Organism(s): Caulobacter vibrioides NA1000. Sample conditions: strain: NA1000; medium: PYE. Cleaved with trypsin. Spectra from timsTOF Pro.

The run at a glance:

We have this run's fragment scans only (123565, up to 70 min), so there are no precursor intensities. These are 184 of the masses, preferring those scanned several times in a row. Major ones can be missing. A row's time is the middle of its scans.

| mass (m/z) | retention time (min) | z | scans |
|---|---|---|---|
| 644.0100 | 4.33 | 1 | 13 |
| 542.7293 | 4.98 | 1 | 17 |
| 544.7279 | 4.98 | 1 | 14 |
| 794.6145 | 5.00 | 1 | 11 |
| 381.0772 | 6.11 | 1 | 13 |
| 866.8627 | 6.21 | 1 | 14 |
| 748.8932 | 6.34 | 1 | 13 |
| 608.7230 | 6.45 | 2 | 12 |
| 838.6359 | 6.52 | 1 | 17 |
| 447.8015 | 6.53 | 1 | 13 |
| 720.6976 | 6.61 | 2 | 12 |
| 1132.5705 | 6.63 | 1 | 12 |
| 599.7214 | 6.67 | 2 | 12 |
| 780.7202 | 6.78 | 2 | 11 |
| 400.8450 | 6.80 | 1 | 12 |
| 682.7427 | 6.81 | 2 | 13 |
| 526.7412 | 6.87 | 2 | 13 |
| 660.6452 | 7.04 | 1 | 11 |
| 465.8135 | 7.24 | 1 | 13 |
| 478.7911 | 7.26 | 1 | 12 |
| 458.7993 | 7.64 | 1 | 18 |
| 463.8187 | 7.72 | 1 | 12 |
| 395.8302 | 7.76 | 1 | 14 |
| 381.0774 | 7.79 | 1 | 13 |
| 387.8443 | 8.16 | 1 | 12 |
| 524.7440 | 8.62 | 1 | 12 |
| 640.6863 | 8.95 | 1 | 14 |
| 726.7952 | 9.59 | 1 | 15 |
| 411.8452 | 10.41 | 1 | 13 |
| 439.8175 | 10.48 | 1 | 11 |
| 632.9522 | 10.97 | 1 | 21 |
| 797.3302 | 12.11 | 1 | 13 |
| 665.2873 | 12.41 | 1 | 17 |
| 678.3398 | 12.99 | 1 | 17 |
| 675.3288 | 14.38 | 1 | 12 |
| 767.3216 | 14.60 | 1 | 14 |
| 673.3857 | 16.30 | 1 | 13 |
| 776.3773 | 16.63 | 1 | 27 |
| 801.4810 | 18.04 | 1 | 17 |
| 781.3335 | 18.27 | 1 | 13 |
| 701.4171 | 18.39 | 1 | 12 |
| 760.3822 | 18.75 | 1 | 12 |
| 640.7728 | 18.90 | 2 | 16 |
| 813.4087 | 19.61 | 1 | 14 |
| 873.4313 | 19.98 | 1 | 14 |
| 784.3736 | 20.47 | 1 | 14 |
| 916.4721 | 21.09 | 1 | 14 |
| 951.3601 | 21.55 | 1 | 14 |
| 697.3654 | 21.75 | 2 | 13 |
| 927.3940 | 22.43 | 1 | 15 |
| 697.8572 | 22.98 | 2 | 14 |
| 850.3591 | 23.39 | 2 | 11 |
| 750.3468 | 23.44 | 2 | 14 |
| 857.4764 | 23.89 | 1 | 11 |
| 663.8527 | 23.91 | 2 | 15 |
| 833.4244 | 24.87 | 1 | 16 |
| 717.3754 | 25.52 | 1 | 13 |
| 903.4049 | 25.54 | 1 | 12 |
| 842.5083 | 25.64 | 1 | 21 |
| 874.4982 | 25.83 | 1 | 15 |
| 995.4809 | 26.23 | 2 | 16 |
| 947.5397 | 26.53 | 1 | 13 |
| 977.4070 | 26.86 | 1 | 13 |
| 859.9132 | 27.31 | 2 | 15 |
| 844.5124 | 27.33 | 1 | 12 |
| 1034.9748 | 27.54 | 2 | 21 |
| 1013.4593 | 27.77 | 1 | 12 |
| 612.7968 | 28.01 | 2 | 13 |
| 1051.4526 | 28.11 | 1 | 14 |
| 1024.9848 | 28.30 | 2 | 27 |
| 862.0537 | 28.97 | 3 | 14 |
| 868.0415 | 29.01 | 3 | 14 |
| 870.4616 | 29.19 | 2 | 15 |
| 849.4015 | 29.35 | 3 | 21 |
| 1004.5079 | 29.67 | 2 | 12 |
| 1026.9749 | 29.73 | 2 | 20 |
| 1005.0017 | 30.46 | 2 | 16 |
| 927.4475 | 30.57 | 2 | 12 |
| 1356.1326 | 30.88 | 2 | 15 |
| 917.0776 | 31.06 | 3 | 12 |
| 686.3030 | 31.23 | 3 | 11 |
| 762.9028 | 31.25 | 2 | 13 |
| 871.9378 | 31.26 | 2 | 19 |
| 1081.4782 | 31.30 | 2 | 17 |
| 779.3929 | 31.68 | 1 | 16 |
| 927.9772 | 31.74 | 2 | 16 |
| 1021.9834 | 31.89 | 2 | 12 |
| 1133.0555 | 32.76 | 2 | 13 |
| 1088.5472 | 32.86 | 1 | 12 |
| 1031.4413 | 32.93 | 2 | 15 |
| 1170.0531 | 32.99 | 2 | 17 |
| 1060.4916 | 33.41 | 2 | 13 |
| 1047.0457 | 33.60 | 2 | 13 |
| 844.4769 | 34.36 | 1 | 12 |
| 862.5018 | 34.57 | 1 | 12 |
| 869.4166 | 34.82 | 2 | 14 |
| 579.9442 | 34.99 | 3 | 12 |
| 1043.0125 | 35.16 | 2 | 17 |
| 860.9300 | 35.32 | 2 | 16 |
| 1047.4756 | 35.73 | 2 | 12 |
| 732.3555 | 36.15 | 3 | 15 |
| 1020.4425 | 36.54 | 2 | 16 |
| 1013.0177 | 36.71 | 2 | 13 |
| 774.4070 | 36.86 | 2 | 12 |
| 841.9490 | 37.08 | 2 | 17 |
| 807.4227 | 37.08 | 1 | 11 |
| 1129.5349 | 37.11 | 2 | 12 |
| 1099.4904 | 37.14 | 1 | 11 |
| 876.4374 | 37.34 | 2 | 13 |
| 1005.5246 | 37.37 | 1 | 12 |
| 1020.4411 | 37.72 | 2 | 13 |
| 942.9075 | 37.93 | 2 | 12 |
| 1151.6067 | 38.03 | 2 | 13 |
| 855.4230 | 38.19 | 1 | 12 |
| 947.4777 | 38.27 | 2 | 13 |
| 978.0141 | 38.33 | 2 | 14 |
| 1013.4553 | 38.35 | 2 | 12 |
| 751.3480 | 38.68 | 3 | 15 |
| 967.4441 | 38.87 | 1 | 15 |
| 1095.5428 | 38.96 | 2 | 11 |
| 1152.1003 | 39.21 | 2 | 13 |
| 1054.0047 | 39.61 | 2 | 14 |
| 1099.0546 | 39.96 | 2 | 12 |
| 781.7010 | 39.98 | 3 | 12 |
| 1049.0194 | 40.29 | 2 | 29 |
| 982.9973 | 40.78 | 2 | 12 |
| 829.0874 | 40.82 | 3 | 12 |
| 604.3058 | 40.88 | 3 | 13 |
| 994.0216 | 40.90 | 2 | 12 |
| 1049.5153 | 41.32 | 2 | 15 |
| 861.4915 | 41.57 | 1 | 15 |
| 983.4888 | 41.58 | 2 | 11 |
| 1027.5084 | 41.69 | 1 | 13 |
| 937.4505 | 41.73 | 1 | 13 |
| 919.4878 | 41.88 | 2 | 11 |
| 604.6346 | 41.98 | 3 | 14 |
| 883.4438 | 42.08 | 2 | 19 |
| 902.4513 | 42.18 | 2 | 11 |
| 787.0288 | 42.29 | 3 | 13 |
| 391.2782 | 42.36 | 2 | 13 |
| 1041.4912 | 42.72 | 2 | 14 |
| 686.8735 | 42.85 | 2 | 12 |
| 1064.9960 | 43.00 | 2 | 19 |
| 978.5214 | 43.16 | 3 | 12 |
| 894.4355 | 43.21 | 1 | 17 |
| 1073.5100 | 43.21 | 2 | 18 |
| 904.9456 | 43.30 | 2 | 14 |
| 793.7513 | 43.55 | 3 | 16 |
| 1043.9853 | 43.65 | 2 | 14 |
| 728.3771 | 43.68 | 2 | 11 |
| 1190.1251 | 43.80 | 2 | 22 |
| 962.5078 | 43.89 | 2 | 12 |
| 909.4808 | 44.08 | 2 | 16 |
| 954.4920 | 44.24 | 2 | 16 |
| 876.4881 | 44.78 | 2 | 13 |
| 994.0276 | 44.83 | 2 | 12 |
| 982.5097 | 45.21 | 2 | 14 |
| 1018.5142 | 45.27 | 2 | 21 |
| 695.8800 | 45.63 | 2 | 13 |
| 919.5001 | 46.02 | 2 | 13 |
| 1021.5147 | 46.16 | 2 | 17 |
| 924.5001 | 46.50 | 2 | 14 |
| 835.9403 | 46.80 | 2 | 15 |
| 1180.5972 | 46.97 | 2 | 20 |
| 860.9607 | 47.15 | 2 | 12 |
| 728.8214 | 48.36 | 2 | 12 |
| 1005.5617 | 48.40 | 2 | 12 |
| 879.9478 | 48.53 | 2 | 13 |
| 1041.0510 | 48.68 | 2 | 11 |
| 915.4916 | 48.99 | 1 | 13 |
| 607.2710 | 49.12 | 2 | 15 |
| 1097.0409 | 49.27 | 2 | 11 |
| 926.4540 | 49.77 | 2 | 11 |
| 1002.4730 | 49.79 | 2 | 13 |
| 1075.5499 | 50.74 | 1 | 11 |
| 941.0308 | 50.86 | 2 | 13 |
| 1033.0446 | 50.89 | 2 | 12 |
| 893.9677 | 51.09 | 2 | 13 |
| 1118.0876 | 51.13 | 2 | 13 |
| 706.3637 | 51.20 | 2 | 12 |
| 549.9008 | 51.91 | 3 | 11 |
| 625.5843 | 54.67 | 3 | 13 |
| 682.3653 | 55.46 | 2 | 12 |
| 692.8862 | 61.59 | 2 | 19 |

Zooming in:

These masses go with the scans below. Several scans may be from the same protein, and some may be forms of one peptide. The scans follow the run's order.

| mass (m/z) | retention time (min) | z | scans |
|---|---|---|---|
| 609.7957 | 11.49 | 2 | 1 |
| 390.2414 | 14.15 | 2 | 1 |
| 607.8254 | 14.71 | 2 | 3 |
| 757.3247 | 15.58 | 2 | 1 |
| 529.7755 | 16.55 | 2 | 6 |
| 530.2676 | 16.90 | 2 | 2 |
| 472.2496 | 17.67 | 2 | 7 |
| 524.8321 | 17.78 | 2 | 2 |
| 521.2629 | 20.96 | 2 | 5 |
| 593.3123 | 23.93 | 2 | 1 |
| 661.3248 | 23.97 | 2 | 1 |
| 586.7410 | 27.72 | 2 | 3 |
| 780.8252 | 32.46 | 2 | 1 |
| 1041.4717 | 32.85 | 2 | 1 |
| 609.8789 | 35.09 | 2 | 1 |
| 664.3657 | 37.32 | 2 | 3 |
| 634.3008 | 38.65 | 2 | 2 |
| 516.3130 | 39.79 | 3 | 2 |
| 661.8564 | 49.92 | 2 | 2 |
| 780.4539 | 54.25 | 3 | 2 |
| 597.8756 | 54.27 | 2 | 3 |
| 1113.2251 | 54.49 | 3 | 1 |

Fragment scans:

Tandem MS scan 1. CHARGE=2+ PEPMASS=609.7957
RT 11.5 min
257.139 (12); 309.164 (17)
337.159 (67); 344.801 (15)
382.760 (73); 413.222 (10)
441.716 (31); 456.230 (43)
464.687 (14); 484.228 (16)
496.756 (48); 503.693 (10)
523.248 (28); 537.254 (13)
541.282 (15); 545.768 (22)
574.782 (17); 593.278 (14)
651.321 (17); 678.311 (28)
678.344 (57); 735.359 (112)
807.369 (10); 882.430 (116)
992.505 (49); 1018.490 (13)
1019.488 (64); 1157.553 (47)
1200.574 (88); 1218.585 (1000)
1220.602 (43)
Matched peaks: y3 +THR 413.22, y4 +Q 541.28, y5 +H 678.34, y6 +G 735.36, y7 +F 882.43, y7^2 441.72, y8 +H 1019.49, y9^2 +A 545.77, b4 337.16, b5 +F 484.23, b7 +GH 678.31, y9-17^2 537.25, b6-18 523.25, a4 309.16, precursor 1218.59
Peptide matches: {"AGAHFGHQTHR": "99%"}
Protein: Small ribosomal subunit protein uS2 (rpsB, B8GWS3)

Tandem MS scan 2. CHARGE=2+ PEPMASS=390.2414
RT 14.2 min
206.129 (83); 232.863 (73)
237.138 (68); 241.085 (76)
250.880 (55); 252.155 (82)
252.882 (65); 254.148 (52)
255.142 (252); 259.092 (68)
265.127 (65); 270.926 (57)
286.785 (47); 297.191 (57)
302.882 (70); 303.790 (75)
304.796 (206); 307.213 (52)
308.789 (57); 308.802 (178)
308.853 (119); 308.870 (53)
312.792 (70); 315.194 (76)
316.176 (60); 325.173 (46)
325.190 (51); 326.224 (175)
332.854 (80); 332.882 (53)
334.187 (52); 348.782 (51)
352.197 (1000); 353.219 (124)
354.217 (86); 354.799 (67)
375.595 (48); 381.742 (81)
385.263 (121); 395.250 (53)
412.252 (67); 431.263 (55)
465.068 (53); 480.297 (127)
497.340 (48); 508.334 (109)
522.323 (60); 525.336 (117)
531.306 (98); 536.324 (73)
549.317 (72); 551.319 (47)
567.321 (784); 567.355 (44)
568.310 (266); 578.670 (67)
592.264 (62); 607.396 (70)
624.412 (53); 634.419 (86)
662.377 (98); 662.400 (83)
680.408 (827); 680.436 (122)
Matched peaks: y2 +VH 255.14, y3 +P 352.20, y4 +K 480.30, y5 +S 567.32, y6 +L 680.41, b5 525.34, b6 +V 624.41, y3-18 334.19, y5-18 549.32, y6-18 662.40, a5 497.34, int(SKPV) 412.25
Peptide matches: {"VLSKPVH": "99%"}
Protein: Two-component receiver protein CpdR (cpdR, A0A0H3C5J9)

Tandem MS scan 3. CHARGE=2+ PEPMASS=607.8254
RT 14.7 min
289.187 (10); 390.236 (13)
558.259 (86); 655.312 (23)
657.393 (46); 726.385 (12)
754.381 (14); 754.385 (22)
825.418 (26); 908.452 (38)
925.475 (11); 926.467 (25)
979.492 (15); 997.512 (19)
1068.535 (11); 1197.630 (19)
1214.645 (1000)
Matched peaks: y3 +AAK 289.19, y4 +T 390.24, y7 +PVA 657.39, b5 558.26, b6 +P 655.31, b7 +V 754.39, b8 +A 825.42, b9 +T 926.47, b10 +A 997.51, b11 +A 1068.54, b9-18 908.45, b10-18 979.49, a7 726.39, precursor 1214.65
Peptide matches: {"RQASDPVATAAK": "99%"}
Protein: Small ribosomal subunit protein uS2 (rpsB, B8GWS3)

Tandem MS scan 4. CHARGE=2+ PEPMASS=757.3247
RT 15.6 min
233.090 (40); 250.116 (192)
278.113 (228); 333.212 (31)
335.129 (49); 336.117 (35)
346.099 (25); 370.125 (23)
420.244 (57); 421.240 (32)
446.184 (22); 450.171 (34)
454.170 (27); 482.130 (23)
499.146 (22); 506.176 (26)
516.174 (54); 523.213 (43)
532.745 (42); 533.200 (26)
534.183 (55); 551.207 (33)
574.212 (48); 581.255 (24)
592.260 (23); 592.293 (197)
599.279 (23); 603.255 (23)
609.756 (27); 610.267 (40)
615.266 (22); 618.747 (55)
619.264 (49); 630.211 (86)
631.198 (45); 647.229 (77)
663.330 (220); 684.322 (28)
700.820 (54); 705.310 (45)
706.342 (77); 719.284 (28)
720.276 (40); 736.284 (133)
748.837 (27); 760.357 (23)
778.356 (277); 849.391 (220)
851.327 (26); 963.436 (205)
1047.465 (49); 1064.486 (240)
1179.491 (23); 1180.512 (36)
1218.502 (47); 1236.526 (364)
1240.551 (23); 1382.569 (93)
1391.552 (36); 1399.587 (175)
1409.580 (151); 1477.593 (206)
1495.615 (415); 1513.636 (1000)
Matched peaks: y3 +VSK 333.21, y4 +S 420.24, y6 +GD 592.29, y7 +A 663.33, y8 +D 778.36, y9 +A 849.39, y10 +N 963.44, y11 +T 1064.49, y11^2 532.75, y13 +GD 1236.53, y14 +Y 1399.59, b2 +NY 278.11, b3 +G 335.13, b5 +DT 551.21, b7 +NA 736.28, y11-17 1047.47, y12-18^2 581.26, y14-17 1382.57, b5-18 533.20, b5-17 534.18, a2 250.12, a5 523.21, precursor 1513.64, int(YGD) 336.12
Peptide matches: {"NYGDTNADAGDSVSK": "99%"}
Protein: TonB-dependent receptor (CCNA_01021, A0A0H3C6A4)

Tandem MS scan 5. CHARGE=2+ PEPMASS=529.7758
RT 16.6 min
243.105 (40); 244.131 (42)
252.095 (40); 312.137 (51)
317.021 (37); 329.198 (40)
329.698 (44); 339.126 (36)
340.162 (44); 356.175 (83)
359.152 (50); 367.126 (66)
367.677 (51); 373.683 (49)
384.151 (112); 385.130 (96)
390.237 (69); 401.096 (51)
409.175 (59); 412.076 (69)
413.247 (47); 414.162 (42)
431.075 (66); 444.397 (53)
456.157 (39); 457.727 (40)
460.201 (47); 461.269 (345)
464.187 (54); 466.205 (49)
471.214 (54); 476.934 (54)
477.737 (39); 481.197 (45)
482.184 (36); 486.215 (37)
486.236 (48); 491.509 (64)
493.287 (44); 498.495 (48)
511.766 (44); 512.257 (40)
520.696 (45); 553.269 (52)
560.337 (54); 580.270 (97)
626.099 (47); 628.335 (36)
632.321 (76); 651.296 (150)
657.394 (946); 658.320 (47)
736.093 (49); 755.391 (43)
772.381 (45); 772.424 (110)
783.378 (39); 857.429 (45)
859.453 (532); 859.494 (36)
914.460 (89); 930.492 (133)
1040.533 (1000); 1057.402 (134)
Matched peaks: y4 390.24, y5 +A 461.27, y6 +V 560.34, y7 +P 657.39, y7^2 329.20, y8 +D 772.42, y9 +S 859.45, y10 +A 930.49, y8-17 755.39, b4-18 384.15, b4-17 385.13, b5-18 481.20, b5-17 482.18, b6-18 580.27, int(ATA) 244.13
Peptide matches: {"QASDPVATAAK": "99%"}
Protein: Small ribosomal subunit protein uS2 (rpsB, B8GWS3)

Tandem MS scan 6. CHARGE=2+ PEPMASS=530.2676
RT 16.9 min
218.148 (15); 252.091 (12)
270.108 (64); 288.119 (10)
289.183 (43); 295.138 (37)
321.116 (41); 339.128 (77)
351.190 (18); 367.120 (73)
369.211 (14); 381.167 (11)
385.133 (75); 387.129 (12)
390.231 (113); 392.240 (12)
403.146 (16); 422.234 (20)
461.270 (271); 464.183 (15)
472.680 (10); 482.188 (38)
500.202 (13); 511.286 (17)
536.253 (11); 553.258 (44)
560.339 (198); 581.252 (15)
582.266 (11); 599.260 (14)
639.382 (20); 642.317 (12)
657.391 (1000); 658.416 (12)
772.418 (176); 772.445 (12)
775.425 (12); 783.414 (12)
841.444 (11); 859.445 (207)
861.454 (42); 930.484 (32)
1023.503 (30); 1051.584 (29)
Compared with scan 5, the neutral mass is about 0.98 Da heavier. Shared peaks include scan 5's y4, y5, y6, y7, y8, y9 and y10.
Matched peaks: y2 +AK 218.15, y3 +A 289.18, y4 +T 390.23, y5 +A 461.27, y6 +V 560.34, y7 +P 657.39, y8 +D 772.42, y9 +S 859.45, y10 +A 930.48, b3 +Q[Deamidated]AS 288.12, b4 +D 403.15, b5 +P 500.20, b6 +V 599.26, y7-18 639.38, y9-18 841.44, b3-18 270.11, b4-18 385.13, b5-18 482.19, b6-18 581.25, int(PVAT) 369.21, int(PVATAA) 511.29
Peptide matches: {"Q[Deamidated]ASDPVATAAK": "99%"}
Protein: Small ribosomal subunit protein uS2 (rpsB, B8GWS3)

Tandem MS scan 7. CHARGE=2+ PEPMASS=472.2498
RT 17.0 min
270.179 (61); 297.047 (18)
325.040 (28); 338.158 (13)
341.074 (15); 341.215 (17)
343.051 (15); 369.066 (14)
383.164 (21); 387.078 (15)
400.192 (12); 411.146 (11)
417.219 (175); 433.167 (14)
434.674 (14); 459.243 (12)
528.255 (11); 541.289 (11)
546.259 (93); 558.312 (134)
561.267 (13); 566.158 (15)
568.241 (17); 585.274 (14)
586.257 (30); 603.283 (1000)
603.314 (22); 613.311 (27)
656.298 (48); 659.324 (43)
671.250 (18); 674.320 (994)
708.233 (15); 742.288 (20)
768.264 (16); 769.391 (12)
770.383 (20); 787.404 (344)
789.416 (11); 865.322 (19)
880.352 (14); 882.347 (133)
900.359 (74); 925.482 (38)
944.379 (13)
Matched peaks: y4 417.22, y5 +E 546.26, y6 +G 603.28, y7 +A 674.32, y8 +L 787.40, b3 +GVL 270.18, b4 +A 341.22, b9 769.39, y4-17 400.19, y5-18 528.26, y6-18 585.27, y6-17 586.26, y8-17 770.38
Peptide matches: {"GVLAGEGQGR": "99%"}
Protein: Small ribosomal subunit protein uS2 (rpsB, B8GWS3)

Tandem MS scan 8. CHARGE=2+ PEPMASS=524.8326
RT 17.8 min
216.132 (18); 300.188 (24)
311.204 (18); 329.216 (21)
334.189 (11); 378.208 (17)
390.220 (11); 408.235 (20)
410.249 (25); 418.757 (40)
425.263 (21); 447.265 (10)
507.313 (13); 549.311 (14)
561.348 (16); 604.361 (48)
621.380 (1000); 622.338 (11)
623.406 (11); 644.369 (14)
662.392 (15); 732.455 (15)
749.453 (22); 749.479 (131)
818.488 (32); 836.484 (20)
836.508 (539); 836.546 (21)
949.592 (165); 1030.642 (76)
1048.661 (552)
Against scan 2, the neutral mass is about 269.18 Da heavier. Shifted by that mass: that scan's y3 to 621.38 (y5 here), y4 to 749.48 (y6 here), y5 to 836.51 (y7 here), y6 to 949.59 (y8 here).
Matched peaks: y3 +HLR 425.26, y5 +PV 621.38, y6 +K 749.48, y7 +S 836.51, y7^2 418.76, y8 +L 949.59, b3 +VLS 300.19, y3-17 408.24, y5-17 604.36, y6-17 732.46, y7-18 818.49, y7-17^2 410.25, precursor 1048.66, int(SK) 216.13, int(LSK-18) 311.20, int(LSK) 329.22, int(PVH) 334.19
Peptide matches: {"VLSKPVHLR": "99%"}
Protein: Two-component receiver protein CpdR (cpdR, A0A0H3C5J9)

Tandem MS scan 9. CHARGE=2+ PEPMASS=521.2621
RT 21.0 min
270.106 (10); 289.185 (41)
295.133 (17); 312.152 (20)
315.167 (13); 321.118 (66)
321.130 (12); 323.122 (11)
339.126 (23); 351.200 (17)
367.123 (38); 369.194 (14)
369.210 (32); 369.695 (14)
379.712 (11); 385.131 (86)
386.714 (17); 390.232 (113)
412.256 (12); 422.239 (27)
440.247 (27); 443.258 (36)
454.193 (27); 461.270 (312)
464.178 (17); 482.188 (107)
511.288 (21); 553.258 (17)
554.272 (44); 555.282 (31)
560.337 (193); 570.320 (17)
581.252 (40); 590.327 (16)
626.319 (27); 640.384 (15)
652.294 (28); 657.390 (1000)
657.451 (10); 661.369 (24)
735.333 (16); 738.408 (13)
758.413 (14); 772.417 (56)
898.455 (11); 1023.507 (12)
Against scan 5, the neutral mass is about 17.03 Da lighter. Recurring here: scan 5's y4, y5, y6, y7 and y8.
Matched peaks: y3 +AAK 289.19, y4 +T 390.23, y5 +A 461.27, y6 +V 560.34, y7 +P 657.39, y8 +D 772.42, y8^2 386.71, b3 +[Gln->pyro-Glu]-QAS 270.11, b4 +D 385.13, b5 +P 482.19, b6 +V 581.25, b7 +A 652.29, y5-18 443.26, b4-18 367.12, b5-18 464.18, b8-18 735.33, a5 454.19, a6 553.26, int(DPV) 312.15, int(ATAA) 315.17, int(PVAT) 369.21, int(PVATA) 440.25, int(PVATAA) 511.29
Peptide matches: {"[Gln->pyro-Glu]-QASDPVATAAK": "99%"}
Protein: Small ribosomal subunit protein uS2 (rpsB, B8GWS3)

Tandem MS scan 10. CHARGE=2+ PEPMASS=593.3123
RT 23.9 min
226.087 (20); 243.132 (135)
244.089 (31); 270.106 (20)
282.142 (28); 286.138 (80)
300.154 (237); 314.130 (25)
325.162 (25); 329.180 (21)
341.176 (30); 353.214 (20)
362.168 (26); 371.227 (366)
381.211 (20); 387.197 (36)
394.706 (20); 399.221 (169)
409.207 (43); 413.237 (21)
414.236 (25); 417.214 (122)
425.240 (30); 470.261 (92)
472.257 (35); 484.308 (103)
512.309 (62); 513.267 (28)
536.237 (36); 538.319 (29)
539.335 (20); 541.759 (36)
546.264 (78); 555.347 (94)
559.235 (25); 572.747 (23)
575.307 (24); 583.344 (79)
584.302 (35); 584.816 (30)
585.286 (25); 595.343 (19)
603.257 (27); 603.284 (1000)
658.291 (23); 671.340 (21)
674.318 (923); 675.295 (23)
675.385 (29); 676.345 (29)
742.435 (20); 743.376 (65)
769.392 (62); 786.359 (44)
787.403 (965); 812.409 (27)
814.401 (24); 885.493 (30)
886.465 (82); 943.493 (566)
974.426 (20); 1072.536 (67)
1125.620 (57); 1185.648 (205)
Relative to scan 7, this peptide measures about 242.13 Da heavier. Shared peaks include that scan's y4, y5, y6, y7 and y8. Moved by the same mass: that scan's b3 to 512.31 (b5 here), b4 to 583.34 (b6 here).
Matched peaks: y4 417.21, y5 +E 546.26, y6 +G 603.28, y7 +A 674.32, y8 +L 787.40, y9 +V 886.47, y10 +G 943.49, y10^2 472.26, y11 +E 1072.54, b2 +LE 243.13, b3 +G 300.15, b4 +V 399.22, b5 +L 512.31, b6 +A 583.34, y8-18 769.39, b3-18 282.14, b4-18 381.21, a4 371.23, a5 484.31, a6 555.35, precursor-18^2 584.30, int(EGV) 286.14
Peptide matches: {"LEGVLAGEGQGR": "99%"}
Protein: Small ribosomal subunit protein uS2 (rpsB, B8GWS3)

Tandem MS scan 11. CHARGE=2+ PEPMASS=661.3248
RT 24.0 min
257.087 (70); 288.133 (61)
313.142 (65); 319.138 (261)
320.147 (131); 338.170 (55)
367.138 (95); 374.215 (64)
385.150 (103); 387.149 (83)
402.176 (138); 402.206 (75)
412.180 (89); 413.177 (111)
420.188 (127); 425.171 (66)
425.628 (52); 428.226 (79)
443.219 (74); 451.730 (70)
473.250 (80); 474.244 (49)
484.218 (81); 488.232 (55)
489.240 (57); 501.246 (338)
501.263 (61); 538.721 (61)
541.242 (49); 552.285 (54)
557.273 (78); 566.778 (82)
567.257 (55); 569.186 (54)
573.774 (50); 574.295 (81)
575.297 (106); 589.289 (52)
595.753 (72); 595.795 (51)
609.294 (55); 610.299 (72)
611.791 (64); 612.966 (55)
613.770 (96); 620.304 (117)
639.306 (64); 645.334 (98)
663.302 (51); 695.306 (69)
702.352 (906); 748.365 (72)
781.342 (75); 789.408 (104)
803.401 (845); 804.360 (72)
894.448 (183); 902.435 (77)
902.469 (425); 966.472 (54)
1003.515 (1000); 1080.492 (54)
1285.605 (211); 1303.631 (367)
Matched peaks: y3 +AQR 374.22, y5 +AE 574.30, y6 +A 645.33, y7 +G 702.35, y8 +T 803.40, y8^2 402.21, y9 +V 902.47, y10 +T 1003.52, b3 +NGF 319.14, b4 +T 420.19, b6 +VT 620.30, b8 +GA 748.37, y5-17 557.27, y9-17^2 443.22, y12-17^2 595.80, b4-18 402.18, b5-18 501.25
Peptide matches: {"NGFTVTGAAEAQR": "99%"}
Protein: TonB-dependent receptor (CCNA_01021, A0A0H3C6A4)

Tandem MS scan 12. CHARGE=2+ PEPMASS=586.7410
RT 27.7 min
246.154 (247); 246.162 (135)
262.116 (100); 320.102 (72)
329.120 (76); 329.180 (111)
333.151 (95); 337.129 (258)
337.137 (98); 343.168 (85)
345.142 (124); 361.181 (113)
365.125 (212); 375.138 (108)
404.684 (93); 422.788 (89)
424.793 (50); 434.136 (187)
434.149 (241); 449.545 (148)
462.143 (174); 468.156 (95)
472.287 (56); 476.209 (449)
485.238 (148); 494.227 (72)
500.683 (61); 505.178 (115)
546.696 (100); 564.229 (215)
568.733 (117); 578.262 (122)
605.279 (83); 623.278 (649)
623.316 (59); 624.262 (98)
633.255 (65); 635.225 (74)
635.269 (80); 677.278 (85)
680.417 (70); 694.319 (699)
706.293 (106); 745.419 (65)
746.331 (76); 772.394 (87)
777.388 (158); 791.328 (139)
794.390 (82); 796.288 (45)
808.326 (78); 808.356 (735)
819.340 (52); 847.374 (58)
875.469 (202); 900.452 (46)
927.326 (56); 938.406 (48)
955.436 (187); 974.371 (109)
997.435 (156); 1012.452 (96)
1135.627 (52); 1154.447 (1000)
Matched peaks: y2 +AR 246.15, y3 +D 361.18, y4 +D 476.21, y5 +F 623.28, y6 +A 694.32, y7 +N 808.36, y7^2 404.68, y8 +F 955.44, y9 +G 1012.45, b3 +C[Carbamidomethyl]GF 365.13, b8 927.33, y3-18 343.17, y5-18 605.28, y6-17 677.28, y7-17 791.33, y8-17 938.41, b4-17 462.14, a3 337.13, int(FN) 262.12
Peptide matches: {"C[Carbamidomethyl]GFNAFDDAR": "99%"}
Protein: NADH-quinone oxidoreductase subunit A (nuoA, A0A0H3C814)

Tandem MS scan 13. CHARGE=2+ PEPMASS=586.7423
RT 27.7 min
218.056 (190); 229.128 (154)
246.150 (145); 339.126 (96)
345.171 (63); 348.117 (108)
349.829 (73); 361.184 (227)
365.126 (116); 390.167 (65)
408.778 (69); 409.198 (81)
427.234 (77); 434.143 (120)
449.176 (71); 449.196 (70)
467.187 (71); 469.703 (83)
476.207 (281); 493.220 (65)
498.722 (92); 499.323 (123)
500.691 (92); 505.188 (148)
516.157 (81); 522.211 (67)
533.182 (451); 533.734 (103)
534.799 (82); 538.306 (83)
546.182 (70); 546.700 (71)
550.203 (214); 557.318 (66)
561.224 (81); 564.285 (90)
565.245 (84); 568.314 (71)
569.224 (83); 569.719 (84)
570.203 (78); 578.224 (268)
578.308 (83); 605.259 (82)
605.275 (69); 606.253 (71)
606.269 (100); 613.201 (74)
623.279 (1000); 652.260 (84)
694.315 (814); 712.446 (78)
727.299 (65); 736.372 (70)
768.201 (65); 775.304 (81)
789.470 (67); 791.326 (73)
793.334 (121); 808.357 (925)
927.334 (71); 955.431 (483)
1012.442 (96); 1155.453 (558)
The same precursor as scan 12 and at about the same time. Shared peaks include scan 12's b8, y3, y4, y5, y6, y7, y8 and y9.
Matched peaks: y3 +DAR 361.18, y4 +D 476.21, y5 +F 623.28, y6 +A 694.32, y7 +N 808.36, y8 +F 955.43, y9 +G 1012.44, b2 +C[Carbamidomethyl]G 218.06, b3 +F 365.13, b5 +NA 550.20, b8 +FDD 927.33, y2-17 229.13, y5-18 605.28, y5-17 606.25, y7-17 791.33, y8-17^2 469.70, b5-17 533.18, a5 522.21, precursor-17^2 578.22
Peptide matches: {"C[Carbamidomethyl]GFNAFDDAR": "99%"}
Protein: NADH-quinone oxidoreductase subunit A (nuoA, A0A0H3C814)

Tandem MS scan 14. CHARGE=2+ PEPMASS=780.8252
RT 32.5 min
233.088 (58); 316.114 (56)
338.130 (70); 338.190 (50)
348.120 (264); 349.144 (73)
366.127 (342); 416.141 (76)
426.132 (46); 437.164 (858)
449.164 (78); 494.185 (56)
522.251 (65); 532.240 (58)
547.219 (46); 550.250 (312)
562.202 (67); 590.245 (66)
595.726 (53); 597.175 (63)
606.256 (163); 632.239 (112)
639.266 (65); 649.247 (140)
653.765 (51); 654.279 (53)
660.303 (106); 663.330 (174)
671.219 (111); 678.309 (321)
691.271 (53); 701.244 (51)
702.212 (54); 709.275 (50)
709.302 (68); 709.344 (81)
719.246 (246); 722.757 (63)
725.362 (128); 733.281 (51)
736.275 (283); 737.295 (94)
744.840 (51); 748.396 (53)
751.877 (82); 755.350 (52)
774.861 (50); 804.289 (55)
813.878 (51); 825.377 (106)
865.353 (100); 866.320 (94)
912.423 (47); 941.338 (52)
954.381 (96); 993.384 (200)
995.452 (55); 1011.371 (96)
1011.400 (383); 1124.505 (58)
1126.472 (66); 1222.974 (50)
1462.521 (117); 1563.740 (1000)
Matched peaks: y5 562.20, y6 +S 649.25, y7 +S 736.28, y9 +AF 954.38, y10 +G 1011.40, y11 +I 1124.51, b3 +DSY 366.13, b4 +A 437.16, b5 +I 550.25, b7 +GA 678.31, b8 +F 825.38, b9 +S 912.42, y4-17 416.14, y7-17 719.25, y8-17 866.32, y10-18 993.38, b3-18 348.12, b5-18 532.24, b7-18 660.30, a3 338.13
Peptide matches: {"DSYAIGAFSSEGNNE": "99%"}
Protein: TonB-dependent receptor (CCNA_01021, A0A0H3C6A4)

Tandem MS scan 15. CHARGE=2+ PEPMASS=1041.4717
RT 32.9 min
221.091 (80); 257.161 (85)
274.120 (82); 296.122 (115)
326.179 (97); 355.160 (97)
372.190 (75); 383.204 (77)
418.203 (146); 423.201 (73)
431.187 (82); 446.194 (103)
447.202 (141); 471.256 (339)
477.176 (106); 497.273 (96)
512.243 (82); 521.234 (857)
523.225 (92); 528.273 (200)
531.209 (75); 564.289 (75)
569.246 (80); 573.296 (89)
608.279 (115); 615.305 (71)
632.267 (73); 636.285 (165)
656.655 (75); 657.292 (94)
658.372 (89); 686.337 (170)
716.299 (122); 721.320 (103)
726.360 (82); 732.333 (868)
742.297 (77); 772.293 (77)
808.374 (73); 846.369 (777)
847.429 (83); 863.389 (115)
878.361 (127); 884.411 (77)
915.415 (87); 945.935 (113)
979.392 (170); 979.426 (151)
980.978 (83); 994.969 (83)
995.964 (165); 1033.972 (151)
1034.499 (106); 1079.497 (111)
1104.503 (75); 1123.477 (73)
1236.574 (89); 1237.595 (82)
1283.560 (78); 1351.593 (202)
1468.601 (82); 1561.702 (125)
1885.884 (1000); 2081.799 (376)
Matched peaks: y3 +GYG 296.12, y5 +PQ 521.23, y7 +PN 732.33, y8 +N 846.37, b4 372.19, b5 +V 471.26, b6 +G 528.27, b7 +S 615.31, b8 +A 686.34, b12 1123.48, b13 +L 1236.57, b16 +NPN 1561.70, y2-18 221.09, b4-17 355.16, int(PNPQGY) 657.29
Peptide matches: {"SNAVVGSAGGC[Carbamidomethyl]YLNPNPQGYG": "99%"}
Protein: TonB-dependent receptor (CCNA_01021, A0A0H3C6A4)

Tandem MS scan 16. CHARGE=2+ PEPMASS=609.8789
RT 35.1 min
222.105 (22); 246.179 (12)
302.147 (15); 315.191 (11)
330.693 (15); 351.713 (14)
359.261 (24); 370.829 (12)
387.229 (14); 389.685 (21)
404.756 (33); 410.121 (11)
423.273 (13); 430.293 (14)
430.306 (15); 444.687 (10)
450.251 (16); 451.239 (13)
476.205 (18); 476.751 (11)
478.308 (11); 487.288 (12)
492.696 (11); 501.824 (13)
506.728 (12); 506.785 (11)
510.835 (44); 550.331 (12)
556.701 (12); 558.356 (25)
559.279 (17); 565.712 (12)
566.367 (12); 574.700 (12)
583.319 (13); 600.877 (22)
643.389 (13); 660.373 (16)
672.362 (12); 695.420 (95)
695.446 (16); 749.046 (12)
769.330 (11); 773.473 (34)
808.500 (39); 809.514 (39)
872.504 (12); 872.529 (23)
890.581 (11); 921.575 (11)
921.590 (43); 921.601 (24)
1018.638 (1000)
Matched peaks: y2 +VK 246.18, y3 +L 359.26, y4 +A 430.31, y5 +Q 558.36, y6 +H 695.42, y7 +L 808.50, y7^2 404.76, y8 +L 921.59, y9 +P 1018.64, y10^2 +I 566.37, b9^2 487.29, b6-18 643.39, precursor-18^2 600.88
Peptide matches: {"SIPLLHQALVK": "99%"}
Protein: Small ribosomal subunit protein uS2 (rpsB, B8GWS3)

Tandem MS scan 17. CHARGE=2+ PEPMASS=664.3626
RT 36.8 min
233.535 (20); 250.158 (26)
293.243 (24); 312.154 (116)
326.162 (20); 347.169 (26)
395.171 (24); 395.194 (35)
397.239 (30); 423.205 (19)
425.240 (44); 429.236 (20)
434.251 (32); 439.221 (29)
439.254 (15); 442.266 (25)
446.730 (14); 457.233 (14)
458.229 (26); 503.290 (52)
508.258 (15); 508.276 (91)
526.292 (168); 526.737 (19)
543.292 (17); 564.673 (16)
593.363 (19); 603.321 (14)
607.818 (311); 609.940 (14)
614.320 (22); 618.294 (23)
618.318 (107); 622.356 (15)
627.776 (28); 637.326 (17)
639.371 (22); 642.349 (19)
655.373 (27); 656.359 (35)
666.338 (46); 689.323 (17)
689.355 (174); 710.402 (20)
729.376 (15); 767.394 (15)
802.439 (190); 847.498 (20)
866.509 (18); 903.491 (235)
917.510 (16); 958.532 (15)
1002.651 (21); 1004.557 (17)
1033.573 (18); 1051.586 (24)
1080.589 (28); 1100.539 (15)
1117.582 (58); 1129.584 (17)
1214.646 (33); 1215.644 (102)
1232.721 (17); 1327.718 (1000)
Matched peaks: y4 503.29, y5 +D 618.32, y6 +A 689.36, y7 +I 802.44, y8 +T 903.49, y10 +DV 1117.58, y11 +P 1214.65, y11^2 607.82, b4 425.24, b5 +T 526.29, b6 +I 639.37, b7 +A 710.40, y10-17 1100.54, b5-18 508.28, precursor 1327.72, int(PDV) 312.15, int(DVTI) 429.24
Peptide matches: {"LPDVTIADSLQR": "99%"}
Protein: TonB-dependent receptor (CCNA_01021, A0A0H3C6A4)

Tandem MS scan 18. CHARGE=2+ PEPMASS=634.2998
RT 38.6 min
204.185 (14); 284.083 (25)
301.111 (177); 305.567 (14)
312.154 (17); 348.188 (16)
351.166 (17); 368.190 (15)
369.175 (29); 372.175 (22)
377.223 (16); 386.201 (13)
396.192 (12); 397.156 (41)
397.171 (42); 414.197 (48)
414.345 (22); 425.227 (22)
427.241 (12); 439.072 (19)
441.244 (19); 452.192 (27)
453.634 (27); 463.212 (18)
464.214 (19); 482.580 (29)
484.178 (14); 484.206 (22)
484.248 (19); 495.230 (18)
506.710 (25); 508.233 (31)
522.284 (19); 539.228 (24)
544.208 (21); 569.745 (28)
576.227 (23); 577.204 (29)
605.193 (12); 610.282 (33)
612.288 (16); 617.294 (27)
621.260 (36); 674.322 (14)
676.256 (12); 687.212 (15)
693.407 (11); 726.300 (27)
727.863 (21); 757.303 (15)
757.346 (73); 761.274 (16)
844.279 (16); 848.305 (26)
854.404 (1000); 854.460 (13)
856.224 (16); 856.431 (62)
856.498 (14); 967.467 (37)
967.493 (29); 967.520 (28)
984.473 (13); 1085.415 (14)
Matched peaks: y3 +NSK 348.19, y4 +D 463.21, y5 +F 610.28, y6 +F 757.35, y7 +P 854.40, y8 +I 967.49, y8^2 484.25, b3 +GNE 301.11, b4 +I 414.20, b3-17 284.08, b4-18 396.19, b4-17 397.17, a4 386.20
Peptide matches: {"GNEIPFFDNSK": "99%"}
Protein: TonB-dependent receptor (CCNA_01021, A0A0H3C6A4)

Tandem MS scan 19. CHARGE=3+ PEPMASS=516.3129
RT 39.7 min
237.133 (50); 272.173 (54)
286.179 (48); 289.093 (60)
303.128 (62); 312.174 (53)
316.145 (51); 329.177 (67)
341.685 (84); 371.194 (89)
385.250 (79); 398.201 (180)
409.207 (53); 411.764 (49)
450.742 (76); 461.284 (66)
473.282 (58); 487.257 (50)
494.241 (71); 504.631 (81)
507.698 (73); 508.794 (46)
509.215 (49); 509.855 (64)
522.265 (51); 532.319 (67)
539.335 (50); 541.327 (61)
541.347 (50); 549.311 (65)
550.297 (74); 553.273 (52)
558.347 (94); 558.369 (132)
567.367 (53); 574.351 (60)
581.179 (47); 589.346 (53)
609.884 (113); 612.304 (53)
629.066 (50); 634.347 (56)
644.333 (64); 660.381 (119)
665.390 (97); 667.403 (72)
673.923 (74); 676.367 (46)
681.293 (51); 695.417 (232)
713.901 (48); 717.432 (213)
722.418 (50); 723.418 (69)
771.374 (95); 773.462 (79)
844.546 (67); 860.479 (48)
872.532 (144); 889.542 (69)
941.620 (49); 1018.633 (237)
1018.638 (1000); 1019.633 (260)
Relative to scan 16, the neutral mass is about 328.17 Da heavier. The peaks in common include scan 16's y5, y6 and y9.
Matched peaks: y5 558.37, y6 +H 695.42, y9 +PLL 1018.64, y11^2 +SI 609.88, y12^2 +Q 673.92, y13^2 +S 717.43, b3 +LSQ 329.18, y5-17 541.33, y12-17^2 665.39, b4-18 398.20, b7-17 722.42, int(PLLHQ) 589.35, int(PLLHQA) 660.38, y9 M+1 1019.63
Peptide matches: {"LSQSIPLLHQALVK": "85%", "anything else": "15%"}
Protein: Small ribosomal subunit protein uS2 (rpsB, B8GWS3)

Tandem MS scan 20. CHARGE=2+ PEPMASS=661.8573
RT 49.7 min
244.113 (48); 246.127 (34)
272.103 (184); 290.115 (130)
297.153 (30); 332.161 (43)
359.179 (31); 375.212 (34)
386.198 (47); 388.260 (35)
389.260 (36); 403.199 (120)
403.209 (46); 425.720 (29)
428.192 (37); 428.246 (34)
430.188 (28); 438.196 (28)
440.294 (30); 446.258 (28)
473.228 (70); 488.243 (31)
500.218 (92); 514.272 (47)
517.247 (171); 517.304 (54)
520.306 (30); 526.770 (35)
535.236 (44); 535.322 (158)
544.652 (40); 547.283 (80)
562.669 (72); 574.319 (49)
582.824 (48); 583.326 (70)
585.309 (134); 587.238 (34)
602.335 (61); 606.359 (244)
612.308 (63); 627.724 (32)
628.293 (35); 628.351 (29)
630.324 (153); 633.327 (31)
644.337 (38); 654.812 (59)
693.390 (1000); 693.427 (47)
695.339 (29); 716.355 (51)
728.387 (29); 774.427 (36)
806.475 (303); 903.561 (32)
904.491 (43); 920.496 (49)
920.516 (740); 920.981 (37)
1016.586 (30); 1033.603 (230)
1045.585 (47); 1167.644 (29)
Matched peaks: y4 535.32, y5 +A 606.36, y6 +S 693.39, y7 +I 806.48, y8 +N 920.52, y9 +L 1033.60, y9^2 517.30, y10^2 +M 582.82, b3 +ASM 290.12, b4 +L 403.20, b5 +N 517.25, b6 +I 630.32, b3-18 272.10, b5-17 500.22, a6 602.34, int(SML) 332.16, int(LNIS) 428.25
Peptide matches: {"ASMLNISAFQLK": "99%"}
Protein: TonB-dependent receptor (CCNA_01021, A0A0H3C6A4)

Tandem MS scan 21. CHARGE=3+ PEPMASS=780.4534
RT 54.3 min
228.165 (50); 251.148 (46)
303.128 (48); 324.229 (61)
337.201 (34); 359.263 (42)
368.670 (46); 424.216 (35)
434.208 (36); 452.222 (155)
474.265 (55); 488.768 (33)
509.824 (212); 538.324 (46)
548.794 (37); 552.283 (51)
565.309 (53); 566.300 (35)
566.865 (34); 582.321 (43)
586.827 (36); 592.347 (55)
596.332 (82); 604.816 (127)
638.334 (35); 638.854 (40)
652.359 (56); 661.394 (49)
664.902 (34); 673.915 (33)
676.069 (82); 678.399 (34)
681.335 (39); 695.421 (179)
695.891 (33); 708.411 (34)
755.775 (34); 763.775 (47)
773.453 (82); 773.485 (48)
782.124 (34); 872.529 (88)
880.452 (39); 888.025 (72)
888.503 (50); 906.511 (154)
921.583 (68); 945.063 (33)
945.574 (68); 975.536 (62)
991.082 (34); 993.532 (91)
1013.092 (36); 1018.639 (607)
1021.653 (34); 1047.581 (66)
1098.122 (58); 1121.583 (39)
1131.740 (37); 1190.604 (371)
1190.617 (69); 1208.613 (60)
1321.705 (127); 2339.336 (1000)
Against scan 19, this peptide measures about 792.42 Da heavier. Recurring here: that scan's y6, y9 and y12^2. Shifted by that mass: that scan's b3 to 1121.58 (b10 here).
Matched peaks: y3 +LVK 359.26, y6 +HQA 695.42, y8 +LL 921.58, y9 +P 1018.64, y9^2 509.82, y10 +I 1131.74, y12^2 +QS 673.92, y16^2 888.03, y18^2 +HI 1013.09, b4 452.22, b5 +I 565.31, b6 +I 678.40, b8 +DL 906.51, b9 +S 993.53, b10 +Q 1121.58, b11 +S 1208.61, b11^2 604.82, b12 +I 1321.71, b19^2 1047.58, y12-18^2 664.90, y13-18^2 708.41, b4-18 434.21, b8-18 888.50, b9-18 975.54, b9-17^2 488.77, b11-18 1190.62, b12-18^2 652.36, precursor 2339.34, int(IH) 251.15, int(SQS) 303.13, int(IPL) 324.23
Peptide matches: {"SNIHIIDLSQSIPLLHQALVK": "99%"}
Protein: Small ribosomal subunit protein uS2 (rpsB, B8GWS3)

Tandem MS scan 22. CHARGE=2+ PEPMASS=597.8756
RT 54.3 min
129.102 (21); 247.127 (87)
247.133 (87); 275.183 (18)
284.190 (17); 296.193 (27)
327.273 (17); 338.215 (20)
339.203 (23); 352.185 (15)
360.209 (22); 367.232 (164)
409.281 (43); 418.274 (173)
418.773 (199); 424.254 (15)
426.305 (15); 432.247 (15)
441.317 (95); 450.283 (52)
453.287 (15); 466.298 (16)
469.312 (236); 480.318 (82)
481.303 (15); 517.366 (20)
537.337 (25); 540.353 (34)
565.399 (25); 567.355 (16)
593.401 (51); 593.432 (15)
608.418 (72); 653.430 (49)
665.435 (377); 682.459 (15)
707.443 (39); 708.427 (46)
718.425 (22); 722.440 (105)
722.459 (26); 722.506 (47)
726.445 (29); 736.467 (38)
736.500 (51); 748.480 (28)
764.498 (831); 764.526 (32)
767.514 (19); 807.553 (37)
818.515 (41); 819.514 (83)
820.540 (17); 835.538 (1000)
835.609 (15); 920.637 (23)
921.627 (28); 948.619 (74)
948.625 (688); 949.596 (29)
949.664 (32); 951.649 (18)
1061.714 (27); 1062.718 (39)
Matched peaks: y2 +LD 247.13, y3 +I 360.21, y7 726.45, b4 469.31, b6 +PV 665.44, b7 +V 764.50, b8 +A 835.54, b8^2 418.27, b9 +I 948.63, b10 +L 1061.71, y7-18 708.43, b3-18 338.22, b3-17 339.20, b8-17 818.52, b9-17^2 466.30, a4 441.32, int(PVVA) 367.23, int(IPVV) 409.28, int(NIPV) 424.25, int(PVVAI) 480.32, int(PVVAIL) 593.40
Peptide matches: {"KLNIPVVAILD": "99%"}
Protein: Small ribosomal subunit protein uS2 (rpsB, B8GWS3)

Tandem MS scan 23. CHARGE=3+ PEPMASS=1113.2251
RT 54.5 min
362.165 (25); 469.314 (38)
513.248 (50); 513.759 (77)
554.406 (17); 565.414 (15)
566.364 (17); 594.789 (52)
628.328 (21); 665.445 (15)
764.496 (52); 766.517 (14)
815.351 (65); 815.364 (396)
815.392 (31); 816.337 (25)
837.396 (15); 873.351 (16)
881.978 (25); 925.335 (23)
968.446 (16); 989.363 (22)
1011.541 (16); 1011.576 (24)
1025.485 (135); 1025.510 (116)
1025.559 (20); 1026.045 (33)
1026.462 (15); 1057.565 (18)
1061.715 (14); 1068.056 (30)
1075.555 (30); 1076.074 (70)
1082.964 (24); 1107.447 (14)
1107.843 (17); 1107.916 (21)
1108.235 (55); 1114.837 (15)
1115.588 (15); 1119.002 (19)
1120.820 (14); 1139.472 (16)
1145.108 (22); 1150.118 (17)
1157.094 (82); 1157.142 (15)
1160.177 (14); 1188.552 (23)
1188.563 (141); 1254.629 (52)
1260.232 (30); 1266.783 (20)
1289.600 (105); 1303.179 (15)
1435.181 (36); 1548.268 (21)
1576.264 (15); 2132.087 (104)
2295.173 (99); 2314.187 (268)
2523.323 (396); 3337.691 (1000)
Relative to scan 22, this peptide measures about 2142.92 Da heavier. Shared peaks include scan 22's b4, b6, b7 and b10.
Matched peaks: y8 815.36, y10 +PI 1025.51, y10^2 513.25, y11 +Y 1188.56, y11^2 594.79, y12 +T 1289.60, y27^2 1435.18, b4 469.31, b5 +P 566.36, b6 +V 665.45, b7 +V 764.50, b10 +AIL 1061.72, b20^2 1075.56, b21^2 +Y 1157.09, b23 +PI 2523.32, b20-18 2132.09, b21-18 2295.17, precursor 3337.69
Peptide matches: {"KLNIPVVAILDTNC[Carbamidomethyl]DPDGITYPIPGNDDAAR": "90%"}
Protein: Small ribosomal subunit protein uS2 (rpsB, B8GWS3)

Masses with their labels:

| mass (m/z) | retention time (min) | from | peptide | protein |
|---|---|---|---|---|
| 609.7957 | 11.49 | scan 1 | AGAHFGHQTHR | rpsB |
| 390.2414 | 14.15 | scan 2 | VLSKPVH | cpdR |
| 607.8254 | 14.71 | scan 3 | RQASDPVATAAK | rpsB |
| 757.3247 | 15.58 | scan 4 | NYGDTNADAGDSVSK | TonB-dependent receptor (A0A0H3C6A4) |
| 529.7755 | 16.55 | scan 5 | QASDPVATAAK | rpsB |
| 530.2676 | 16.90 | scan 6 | Q[Deamidated]ASDPVATAAK | rpsB |
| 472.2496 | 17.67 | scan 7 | GVLAGEGQGR | rpsB |
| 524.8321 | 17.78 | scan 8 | VLSKPVHLR | cpdR |
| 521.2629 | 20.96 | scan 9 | [Gln->pyro-Glu]-QASDPVATAAK | rpsB |
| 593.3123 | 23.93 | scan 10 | LEGVLAGEGQGR | rpsB |
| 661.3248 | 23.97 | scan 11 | NGFTVTGAAEAQR | TonB-dependent receptor (A0A0H3C6A4) |
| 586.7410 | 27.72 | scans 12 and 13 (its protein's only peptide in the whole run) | C[Carbamidomethyl]GFNAFDDAR | nuoA (rests on one peptide) |
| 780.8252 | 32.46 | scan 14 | DSYAIGAFSSEGNNE | TonB-dependent receptor (A0A0H3C6A4) |
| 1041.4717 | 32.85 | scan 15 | SNAVVGSAGGC[Carbamidomethyl]YLNPNPQGYG | TonB-dependent receptor (A0A0H3C6A4) |
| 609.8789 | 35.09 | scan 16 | SIPLLHQALVK | rpsB |
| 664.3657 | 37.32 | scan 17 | LPDVTIADSLQR | TonB-dependent receptor (A0A0H3C6A4) |
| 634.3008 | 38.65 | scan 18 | GNEIPFFDNSK | TonB-dependent receptor (A0A0H3C6A4) |
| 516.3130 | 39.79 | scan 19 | LSQSIPLLHQALVK | rpsB |
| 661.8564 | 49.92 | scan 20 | ASMLNISAFQLK | TonB-dependent receptor (A0A0H3C6A4) |
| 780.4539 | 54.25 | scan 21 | SNIHIIDLSQSIPLLHQALVK | rpsB |
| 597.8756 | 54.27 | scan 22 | KLNIPVVAILD | rpsB |
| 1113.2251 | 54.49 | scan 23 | KLNIPVVAILDTNC[Carbamidomethyl]DPDGITYPIPGNDDAAR | rpsB |

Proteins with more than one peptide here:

- Scans 1, 3, 5, 6, 7, 9, 10, 16, 19, 21, 22 and 23: 10 peptides of Small ribosomal subunit protein uS2 (rpsB, B8GWS3). These scans cover residues 14-24, 38-58, 76-87, 119-130 and 179-209 of its 268 residues.
- Scans 2 and 8: 2 peptides of Two-component receiver protein CpdR (cpdR, A0A0H3C5J9). These scans cover residues 98-106 of its 118 residues.
- Scans 4, 11, 14, 15, 17, 18 and 20: 7 peptides of TonB-dependent receptor (CCNA_01021, A0A0H3C6A4). These scans cover residues 79-90, 178-190, 439-459, 500-514, 725-739, 828-839 and 921-931 of its 1037 residues.